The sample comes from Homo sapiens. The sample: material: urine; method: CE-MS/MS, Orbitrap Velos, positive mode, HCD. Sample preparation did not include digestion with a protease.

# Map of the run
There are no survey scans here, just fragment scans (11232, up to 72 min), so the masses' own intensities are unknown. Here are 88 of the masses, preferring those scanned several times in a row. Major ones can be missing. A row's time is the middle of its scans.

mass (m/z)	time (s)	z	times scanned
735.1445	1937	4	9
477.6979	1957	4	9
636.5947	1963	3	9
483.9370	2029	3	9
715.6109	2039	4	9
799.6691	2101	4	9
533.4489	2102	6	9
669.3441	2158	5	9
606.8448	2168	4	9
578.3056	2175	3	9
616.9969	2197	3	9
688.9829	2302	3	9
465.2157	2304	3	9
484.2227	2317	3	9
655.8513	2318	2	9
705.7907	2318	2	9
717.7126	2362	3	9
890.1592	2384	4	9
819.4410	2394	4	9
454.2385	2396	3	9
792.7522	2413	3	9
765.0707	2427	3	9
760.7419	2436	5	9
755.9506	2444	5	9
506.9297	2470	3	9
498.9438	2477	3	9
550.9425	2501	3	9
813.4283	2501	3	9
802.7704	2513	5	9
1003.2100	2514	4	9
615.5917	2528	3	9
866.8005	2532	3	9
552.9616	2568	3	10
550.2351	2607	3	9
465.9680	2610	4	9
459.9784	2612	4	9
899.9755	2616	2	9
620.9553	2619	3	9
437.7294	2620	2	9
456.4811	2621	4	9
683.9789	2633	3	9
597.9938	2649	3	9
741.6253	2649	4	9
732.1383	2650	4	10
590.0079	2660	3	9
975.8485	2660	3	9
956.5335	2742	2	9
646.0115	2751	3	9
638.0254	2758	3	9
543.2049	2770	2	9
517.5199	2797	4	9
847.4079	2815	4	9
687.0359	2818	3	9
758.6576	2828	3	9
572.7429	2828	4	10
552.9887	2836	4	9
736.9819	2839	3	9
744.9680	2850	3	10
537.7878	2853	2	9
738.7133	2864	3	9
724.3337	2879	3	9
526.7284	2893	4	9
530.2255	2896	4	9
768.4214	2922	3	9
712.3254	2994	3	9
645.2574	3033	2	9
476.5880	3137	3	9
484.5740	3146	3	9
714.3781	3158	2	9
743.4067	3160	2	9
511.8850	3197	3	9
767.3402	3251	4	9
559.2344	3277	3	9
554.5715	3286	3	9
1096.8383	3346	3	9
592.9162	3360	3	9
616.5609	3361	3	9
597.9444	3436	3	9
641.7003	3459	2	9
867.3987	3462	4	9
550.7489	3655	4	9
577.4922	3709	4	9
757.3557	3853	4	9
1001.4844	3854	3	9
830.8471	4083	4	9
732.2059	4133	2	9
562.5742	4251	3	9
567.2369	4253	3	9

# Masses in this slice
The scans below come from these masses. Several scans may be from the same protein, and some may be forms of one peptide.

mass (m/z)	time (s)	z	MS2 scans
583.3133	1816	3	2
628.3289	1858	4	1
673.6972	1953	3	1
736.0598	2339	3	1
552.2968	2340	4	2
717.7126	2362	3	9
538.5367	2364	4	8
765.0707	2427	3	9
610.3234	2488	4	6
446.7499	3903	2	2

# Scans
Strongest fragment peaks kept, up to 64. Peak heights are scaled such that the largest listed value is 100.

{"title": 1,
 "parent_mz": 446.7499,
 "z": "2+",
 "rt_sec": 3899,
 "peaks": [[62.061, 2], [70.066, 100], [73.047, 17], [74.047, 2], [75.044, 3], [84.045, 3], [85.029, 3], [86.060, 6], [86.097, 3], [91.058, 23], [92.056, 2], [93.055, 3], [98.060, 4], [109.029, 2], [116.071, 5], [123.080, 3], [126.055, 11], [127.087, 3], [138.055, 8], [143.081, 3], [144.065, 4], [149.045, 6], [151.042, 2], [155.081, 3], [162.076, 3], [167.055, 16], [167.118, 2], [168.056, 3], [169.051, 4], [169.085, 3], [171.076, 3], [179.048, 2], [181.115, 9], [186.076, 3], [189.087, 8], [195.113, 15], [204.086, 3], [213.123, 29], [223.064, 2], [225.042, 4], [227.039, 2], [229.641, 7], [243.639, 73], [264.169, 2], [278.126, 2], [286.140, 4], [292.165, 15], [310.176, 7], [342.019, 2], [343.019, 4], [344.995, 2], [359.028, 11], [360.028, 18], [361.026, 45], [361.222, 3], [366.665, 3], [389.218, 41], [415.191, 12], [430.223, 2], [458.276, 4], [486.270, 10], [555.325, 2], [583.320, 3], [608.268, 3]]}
Top candidate: PPPPPPPPP
Confidence in the match: fairly high, 90%
Next best: -
Interpreted peaks: y1 = 116.071 | y2 = 213.123 | y3 = 310.176 | b2 = 195.113 | b3 = 292.165 | b4 = 389.218 | b5 = 486.270 | b6 = 583.320 | y1-H2O = 98.060 | a2 = 167.118 | a3 = 264.169 | a4 = 361.222 | a5 = 458.276 | a6 = 555.325 | imm(P) = 70.066

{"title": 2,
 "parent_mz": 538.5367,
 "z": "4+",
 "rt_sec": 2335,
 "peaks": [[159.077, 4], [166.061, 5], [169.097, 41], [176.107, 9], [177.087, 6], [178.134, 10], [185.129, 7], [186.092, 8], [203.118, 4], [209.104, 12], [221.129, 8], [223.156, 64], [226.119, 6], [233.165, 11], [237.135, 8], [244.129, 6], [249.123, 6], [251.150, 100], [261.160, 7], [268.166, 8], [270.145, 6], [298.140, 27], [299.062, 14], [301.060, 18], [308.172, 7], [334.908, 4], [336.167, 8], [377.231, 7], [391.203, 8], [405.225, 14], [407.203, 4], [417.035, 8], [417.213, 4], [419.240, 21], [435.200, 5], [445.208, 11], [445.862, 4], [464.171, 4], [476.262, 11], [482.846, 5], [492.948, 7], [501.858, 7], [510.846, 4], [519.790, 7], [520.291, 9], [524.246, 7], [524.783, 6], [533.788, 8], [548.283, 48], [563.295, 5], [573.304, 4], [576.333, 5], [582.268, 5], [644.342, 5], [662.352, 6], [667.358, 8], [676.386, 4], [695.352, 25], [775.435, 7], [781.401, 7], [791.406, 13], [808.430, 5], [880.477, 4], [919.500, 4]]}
Top candidate: HLPAEFTPAVHASLDKFLAS
Confidence in the match: fairly high, 90%
Next best: -
Interpreted peaks: y2 = 177.087 | y8 = 880.477 | y9²⁺ = 476.262 | b2 = 251.150 | b4 = 419.240 | b5 = 548.283 | b6 = 695.352 | y2-H2O = 159.077 | y6-H2O = 662.352 | y7-H2O = 775.435 | a2 = 223.156 | a5 = 520.291 | a6 = 667.358 | internal PA = 169.097 | internal LA = 185.129 | internal HA = 209.104 | internal FT-CO = 221.129 | internal FL-CO = 233.165 | internal VH = 237.135 | internal DK = 244.129 | internal FT = 249.123 | internal FL = 261.160 | internal PAV = 268.166 | internal TPA = 270.145 | internal PAE = 298.140 | internal AVH = 308.172 | internal PAVH = 405.225 | internal FTPA = 417.213 | internal PAEF = 445.208 | internal PAVHAS = 563.295

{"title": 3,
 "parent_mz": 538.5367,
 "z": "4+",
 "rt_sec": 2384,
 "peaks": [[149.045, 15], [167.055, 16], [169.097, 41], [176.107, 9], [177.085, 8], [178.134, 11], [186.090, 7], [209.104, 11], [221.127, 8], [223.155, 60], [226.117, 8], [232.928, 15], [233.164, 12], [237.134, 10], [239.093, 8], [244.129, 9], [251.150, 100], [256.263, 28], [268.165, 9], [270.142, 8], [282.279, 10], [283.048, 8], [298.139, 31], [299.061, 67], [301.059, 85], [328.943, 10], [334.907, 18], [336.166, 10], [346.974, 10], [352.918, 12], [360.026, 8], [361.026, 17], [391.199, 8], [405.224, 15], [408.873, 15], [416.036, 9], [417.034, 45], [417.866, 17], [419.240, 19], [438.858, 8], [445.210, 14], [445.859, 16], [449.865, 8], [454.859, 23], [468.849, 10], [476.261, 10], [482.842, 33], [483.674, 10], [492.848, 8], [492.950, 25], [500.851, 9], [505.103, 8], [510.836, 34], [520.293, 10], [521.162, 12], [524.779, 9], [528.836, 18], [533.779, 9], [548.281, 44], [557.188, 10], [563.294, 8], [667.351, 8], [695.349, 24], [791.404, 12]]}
Same precursor as scan 2. Shared peaks include that scan's b2, b4, b5, b6, y2 and y9²⁺.
Top candidate: HLPAEFTPAVHASLDKFLAS
Confidence in the match: fairly high, 90%
Next best: -
Interpreted peaks: y2 = 177.085 | y9²⁺ = 476.261 | b2 = 251.150 | b4 = 419.240 | b5 = 548.281 | b6 = 695.349 | a2 = 223.155 | a6 = 667.351 | internal PAV = 268.165 | internal TPA = 270.142 | internal PAE = 298.139 | internal DKF = 391.199 | internal PAVH = 405.224 | internal PAEF = 445.210 | internal PAVHAS = 563.294

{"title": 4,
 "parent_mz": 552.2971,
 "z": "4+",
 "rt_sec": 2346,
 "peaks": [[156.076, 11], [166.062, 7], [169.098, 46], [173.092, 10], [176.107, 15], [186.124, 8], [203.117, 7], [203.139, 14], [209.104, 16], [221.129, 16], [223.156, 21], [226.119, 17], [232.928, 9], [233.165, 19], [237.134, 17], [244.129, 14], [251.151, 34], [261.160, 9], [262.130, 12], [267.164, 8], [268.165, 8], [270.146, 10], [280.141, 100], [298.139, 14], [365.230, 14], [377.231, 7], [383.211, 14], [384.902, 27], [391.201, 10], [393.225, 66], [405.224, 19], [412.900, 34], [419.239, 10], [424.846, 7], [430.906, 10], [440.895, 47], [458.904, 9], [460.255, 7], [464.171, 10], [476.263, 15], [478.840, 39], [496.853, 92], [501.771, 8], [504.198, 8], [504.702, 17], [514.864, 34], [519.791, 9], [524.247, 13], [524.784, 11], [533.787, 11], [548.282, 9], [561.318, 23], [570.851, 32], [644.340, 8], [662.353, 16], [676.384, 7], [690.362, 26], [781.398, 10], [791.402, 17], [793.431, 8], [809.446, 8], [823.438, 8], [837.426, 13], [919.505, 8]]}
Top candidate: AAHLPAEFTPAVHASLDKFLA
Confidence in the match: fairly high, 90%
Next best: -
Interpreted peaks: y2 = 203.139 | y7 = 793.431 | y15²⁺ = 823.438 | b3 = 280.141 | b4 = 393.225 | b6 = 561.318 | b7 = 690.362 | b8 = 837.426 | y13-H2O²⁺ = 676.384 | b3-H2O = 262.130 | a4 = 365.230 | internal PAV = 268.165 | internal TPA = 270.146 | internal PAE = 298.139 | internal DKF = 391.201 | internal PAVH = 405.224 | internal AHLP = 419.239 | internal PAVHA = 476.263

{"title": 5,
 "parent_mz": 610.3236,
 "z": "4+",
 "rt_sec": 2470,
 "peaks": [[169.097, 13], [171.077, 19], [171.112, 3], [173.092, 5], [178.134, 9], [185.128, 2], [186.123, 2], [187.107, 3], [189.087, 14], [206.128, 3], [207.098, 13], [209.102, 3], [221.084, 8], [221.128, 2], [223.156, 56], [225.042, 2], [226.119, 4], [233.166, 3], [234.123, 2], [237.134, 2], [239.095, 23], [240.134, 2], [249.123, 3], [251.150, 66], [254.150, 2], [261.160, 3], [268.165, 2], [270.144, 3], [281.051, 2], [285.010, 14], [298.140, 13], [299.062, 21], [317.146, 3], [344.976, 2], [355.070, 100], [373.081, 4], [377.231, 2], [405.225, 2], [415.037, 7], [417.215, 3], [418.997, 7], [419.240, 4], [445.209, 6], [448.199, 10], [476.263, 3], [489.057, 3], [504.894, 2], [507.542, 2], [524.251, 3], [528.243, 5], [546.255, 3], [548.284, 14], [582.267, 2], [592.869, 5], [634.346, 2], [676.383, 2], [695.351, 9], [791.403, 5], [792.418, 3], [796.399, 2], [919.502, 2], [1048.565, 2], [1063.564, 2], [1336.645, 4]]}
Relative to scan 2, this peptide measures about 287.15 Da heavier. Recurring here: that scan's b2, b4, b5 and b6.
Top candidate: HLPAEFTPAVHASLDKFLASVST
Confidence in the match: fairly high, 90%
Next best: -
Interpreted peaks: y2 = 207.098 | b2 = 251.150 | b4 = 419.240 | b5 = 548.284 | b6 = 695.351 | b7 = 796.399 | b10 = 1063.564 | y2-H2O = 189.087 | a2 = 223.156 | internal PAV = 268.165 | internal TPA = 270.144 | internal PAE = 298.140 | internal PAVH = 405.225 | internal FTPA = 417.215 | internal PAEF = 445.209 | internal PAVHA = 476.263 | internal PAEFT = 546.255

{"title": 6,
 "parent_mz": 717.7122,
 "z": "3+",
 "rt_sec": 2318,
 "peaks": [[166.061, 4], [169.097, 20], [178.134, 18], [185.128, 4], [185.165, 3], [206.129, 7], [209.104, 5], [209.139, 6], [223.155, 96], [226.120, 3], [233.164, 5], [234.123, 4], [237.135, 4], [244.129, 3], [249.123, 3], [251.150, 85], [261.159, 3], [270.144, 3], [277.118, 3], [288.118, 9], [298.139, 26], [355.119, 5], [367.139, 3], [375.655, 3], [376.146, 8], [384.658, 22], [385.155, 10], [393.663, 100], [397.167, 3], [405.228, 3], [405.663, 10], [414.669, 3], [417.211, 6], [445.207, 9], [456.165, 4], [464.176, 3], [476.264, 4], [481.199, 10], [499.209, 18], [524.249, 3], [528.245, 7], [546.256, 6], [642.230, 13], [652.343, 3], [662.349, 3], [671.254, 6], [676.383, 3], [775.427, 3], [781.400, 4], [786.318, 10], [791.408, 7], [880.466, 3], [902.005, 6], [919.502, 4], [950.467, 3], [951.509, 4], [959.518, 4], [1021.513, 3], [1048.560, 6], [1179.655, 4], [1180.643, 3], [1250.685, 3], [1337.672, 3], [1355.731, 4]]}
Same neutral mass as scan 2, at another charge and at about the same time. Recurring here: that scan's b2, y8 and y9²⁺.
Top candidate: HLPAEFTPAVHASLDKFLAS
Confidence in the match: low, 60%
Next best: -
Interpreted peaks: y8 = 880.466 | y9 = 951.509 | y9²⁺ = 476.264 | y13 = 1355.731 | b2 = 251.150 | y6-H2O = 662.349 | y7-H2O = 775.427 | a2 = 223.155 | internal TPA = 270.144 | internal PAE = 298.139 | internal FTPA = 417.211 | internal PAEF = 445.207 | internal PAEFT = 546.256

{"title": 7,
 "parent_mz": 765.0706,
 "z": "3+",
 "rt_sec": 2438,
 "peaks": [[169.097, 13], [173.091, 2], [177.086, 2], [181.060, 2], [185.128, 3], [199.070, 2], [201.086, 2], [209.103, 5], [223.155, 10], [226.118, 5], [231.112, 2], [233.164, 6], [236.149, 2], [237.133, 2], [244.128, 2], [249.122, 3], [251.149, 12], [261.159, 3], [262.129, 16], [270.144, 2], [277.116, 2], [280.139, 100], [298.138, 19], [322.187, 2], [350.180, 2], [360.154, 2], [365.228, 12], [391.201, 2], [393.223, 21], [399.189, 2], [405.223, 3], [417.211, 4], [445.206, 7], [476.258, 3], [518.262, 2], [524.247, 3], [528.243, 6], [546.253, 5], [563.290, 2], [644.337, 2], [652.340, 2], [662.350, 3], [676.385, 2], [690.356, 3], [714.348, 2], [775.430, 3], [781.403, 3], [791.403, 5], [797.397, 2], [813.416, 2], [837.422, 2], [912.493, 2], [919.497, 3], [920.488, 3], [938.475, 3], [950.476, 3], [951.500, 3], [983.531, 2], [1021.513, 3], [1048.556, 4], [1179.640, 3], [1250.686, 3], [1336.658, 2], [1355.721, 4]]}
Compared with scan 4, the neutral mass is about 87.03 Da heavier. The peaks in common include scan 4's b3, b4, b7 and b8.
Top candidate: AAHLPAEFTPAVHASLDKFLAS
Confidence in the match: fairly high, 90%
Next best: -
Interpreted peaks: y2 = 177.086 | y9 = 951.500 | y9²⁺ = 476.258 | y13 = 1355.721 | b3 = 280.139 | b4 = 393.223 | b7 = 690.356 | b8 = 837.422 | b9 = 938.475 | b10²⁺ = 518.262 | y6-H2O = 662.350 | y7-H2O = 775.430 | b3-H2O = 262.129 | a4 = 365.228 | internal PA = 169.097 | internal AE-CO = 173.091 | internal LA = 185.128 | internal AE = 201.086 | internal AH = 209.103 | internal HL-CO = 223.155 | internal FT-H2O = 231.112 | internal FL-CO = 233.164 | internal VH = 237.133 | internal DK = 244.128 | internal FT = 249.122 | internal HL = 251.149 | internal FL = 261.159 | internal TPA = 270.144 | internal EF = 277.116 | internal PAE = 298.138 | internal AHL = 322.187 | internal PAVH = 405.223 | internal FTPA = 417.211 | internal PAEF = 445.206 | internal PAEFT = 546.253 | internal PAVHAS = 563.290

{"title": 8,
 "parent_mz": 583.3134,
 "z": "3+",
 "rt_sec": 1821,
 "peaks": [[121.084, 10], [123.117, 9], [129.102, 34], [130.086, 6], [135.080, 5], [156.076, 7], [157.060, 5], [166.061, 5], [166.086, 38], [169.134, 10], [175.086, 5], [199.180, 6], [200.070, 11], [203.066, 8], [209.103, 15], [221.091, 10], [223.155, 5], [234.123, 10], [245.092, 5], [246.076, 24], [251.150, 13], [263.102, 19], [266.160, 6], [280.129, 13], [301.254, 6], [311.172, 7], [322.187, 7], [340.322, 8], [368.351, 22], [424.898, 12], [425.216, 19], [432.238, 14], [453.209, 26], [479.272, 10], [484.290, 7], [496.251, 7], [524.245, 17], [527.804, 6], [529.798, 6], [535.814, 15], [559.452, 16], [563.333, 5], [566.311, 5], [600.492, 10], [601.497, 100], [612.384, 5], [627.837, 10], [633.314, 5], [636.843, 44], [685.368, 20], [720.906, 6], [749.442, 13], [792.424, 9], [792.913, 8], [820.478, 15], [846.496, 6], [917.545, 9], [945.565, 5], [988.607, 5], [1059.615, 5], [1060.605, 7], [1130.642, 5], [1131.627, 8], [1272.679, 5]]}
Top candidate: SDLHAHKLRVDPVNF
Confidence in the match: high, 99%
Next best: -
Interpreted peaks: y1 = 166.086 | y2 = 280.129 | b2 = 203.066 | b4 = 453.209 | b5 = 524.245 | b9²⁺ = 529.798 | b11 = 1272.679 | b11²⁺ = 636.843 | b12²⁺ = 685.368 | y2-NH3 = 263.102 | b11-H2O²⁺ = 627.837 | a4 = 425.216 | a5 = 496.251 | internal PVN = 311.172 | internal LHA = 322.187 | internal LRVD = 484.290

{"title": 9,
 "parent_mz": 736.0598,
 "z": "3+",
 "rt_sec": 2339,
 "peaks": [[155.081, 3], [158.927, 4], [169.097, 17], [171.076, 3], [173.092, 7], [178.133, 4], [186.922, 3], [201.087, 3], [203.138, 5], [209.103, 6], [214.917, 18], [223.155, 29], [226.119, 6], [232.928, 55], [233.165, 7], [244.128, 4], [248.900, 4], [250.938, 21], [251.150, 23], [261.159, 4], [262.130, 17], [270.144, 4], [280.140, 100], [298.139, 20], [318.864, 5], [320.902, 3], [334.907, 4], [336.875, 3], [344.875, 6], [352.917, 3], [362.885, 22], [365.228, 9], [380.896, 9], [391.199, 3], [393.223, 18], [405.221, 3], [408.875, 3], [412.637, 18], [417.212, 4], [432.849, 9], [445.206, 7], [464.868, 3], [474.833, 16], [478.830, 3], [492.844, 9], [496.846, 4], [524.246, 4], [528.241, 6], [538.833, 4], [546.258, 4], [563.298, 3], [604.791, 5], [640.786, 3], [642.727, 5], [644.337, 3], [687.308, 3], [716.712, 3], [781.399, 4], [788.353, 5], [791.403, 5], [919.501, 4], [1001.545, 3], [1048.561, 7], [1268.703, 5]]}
The same neutral mass as scan 4, at another charge and at about the same time. The peaks in common include scan 4's b3, b4 and y2.
Top candidate: AAHLPAEFTPAVHASLDKFLA
Confidence in the match: fairly high, 90%
Next best: -
Interpreted peaks: y2 = 203.138 | y9 = 1001.545 | y12 = 1268.703 | b3 = 280.140 | b4 = 393.223 | b3-H2O = 262.130 | a4 = 365.228 | internal TPA = 270.144 | internal PAE = 298.139 | internal DKF = 391.199 | internal PAVH = 405.221 | internal FTPA = 417.212 | internal PAEF = 445.206 | internal PAEFT = 546.258

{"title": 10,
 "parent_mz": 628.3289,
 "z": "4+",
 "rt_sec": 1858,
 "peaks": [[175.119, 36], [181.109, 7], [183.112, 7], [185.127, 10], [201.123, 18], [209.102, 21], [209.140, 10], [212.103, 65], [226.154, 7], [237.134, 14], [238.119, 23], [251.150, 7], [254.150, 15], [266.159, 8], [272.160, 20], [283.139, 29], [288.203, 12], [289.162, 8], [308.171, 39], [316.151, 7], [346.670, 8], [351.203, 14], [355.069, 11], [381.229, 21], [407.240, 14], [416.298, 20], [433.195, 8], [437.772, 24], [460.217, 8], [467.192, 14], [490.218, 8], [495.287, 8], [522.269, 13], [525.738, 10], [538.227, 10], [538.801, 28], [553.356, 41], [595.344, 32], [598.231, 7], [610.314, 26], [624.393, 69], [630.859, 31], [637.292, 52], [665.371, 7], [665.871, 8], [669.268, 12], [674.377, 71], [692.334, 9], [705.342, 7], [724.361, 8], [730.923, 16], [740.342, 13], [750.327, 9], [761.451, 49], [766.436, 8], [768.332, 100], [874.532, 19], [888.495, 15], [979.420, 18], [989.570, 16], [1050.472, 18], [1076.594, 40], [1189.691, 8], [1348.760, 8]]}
Top candidate: VAHVDDMPNALSALSDLHAHKLR
Confidence in the match: high, 99%
Next best: -
Interpreted peaks: y1 = 175.119 | y2 = 288.203 | y3 = 416.298 | y4 = 553.356 | y5 = 624.393 | y6 = 761.451 | y6²⁺ = 381.229 | y7 = 874.532 | y7²⁺ = 437.772 | y8 = 989.570 | y8²⁺ = 495.287 | y9 = 1076.594 | y9²⁺ = 538.801 | y10 = 1189.691 | y10²⁺ = 595.344 | y11²⁺ = 630.859 | y12²⁺ = 674.377 | y13²⁺ = 730.923 | y14²⁺ = 766.436 | b3 = 308.171 | b4 = 407.240 | b5 = 522.269 | b6 = 637.292 | b7 = 768.332 | b8²⁺ = 433.195 | b9 = 979.420 | b9²⁺ = 490.218 | b10 = 1050.472 | b10²⁺ = 525.738 | y12-H2O²⁺ = 665.371 | y12-NH3²⁺ = 665.871 | b7-H2O = 750.327 | a7 = 740.342 | internal AH-CO = 181.109 | internal LS-H2O = 183.112 | internal AL = 185.127 | internal LS = 201.123 | internal AH = 209.102 | internal HV-CO = 209.140 | internal PN = 212.103 | internal HV = 237.134 | internal LH = 251.150 | internal ALS-H2O = 254.150 | internal HK = 266.159 | internal ALS = 272.160 | internal PNA = 283.139 | internal LSD = 316.151 | internal HVDD = 467.192

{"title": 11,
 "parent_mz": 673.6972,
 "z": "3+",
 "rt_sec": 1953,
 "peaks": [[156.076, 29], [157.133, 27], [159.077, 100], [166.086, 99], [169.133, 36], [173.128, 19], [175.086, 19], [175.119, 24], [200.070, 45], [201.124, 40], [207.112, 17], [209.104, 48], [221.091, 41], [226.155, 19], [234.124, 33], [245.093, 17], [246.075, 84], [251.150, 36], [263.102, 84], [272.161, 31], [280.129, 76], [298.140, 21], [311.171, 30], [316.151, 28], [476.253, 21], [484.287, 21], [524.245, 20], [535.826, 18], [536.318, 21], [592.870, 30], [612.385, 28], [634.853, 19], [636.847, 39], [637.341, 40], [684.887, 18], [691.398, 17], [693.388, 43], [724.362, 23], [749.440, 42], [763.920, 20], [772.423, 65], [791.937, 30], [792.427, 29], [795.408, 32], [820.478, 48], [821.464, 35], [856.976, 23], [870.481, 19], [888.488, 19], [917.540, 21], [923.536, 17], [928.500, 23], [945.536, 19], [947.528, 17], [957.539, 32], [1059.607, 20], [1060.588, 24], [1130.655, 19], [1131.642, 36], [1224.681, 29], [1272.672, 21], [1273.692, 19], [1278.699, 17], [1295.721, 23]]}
Compared with scan 8, this peptide measures about 271.15 Da heavier. Shared peaks include scan 8's y1 and y2. Moved by the same mass, divided by the ion's charge: scan 8's b4 to 724.362 (b7 here), b5 to 795.408 (b8 here), b11²⁺ to 772.423 (b14²⁺ here).
Top candidate: SALSDLHAHKLRVDPVNF
Confidence in the match: fairly high, 90%
Next best: -
Interpreted peaks: y1 = 166.086 | y2 = 280.129 | y4 = 476.253 | y10 = 1224.681 | y11 = 1295.721 | b2 = 159.077 | b3 = 272.161 | b7 = 724.362 | b8 = 795.408 | b14²⁺ = 772.423 | b16²⁺ = 870.481 | y2-NH3 = 263.102 | y11-NH3 = 1278.699 | internal LSD-H2O = 298.140 | internal PVN = 311.171 | internal LSD = 316.151 | internal LRVD = 484.287

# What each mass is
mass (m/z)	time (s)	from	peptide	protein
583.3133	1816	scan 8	SDLHAHKLRVDPVNF	HBA1 (or a close relative)
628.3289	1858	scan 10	VAHVDDMPNALSALSDLHAHKLR	HBA1 (or a close relative)
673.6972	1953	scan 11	SALSDLHAHKLRVDPVNF	HBA1 (or a close relative)
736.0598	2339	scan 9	AAHLPAEFTPAVHASLDKFLA	HBA1 (or a close relative)
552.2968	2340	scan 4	AAHLPAEFTPAVHASLDKFLA	HBA1 (or a close relative)
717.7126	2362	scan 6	HLPAEFTPAVHASLDKFLAS (uncertain)	HBA1 (or a close relative), if the peptide is right
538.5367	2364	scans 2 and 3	HLPAEFTPAVHASLDKFLAS	HBA1 (or a close relative)
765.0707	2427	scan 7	AAHLPAEFTPAVHASLDKFLAS	HBA1 (or a close relative)
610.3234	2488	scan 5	HLPAEFTPAVHASLDKFLASVST	HBA1 (or a close relative)
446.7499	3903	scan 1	PPPPPPPPP	ZFHX3 (or a close relative)

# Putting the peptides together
- Scans 2, 3, 4, 5, 7, 8, 9, 10 and 11: 7 peptides of Hemoglobin subunit alpha (HBA1, P69905). These scans cover residues 71-99 and 111-135 of its 142 residues. Scan 6 may belong here too.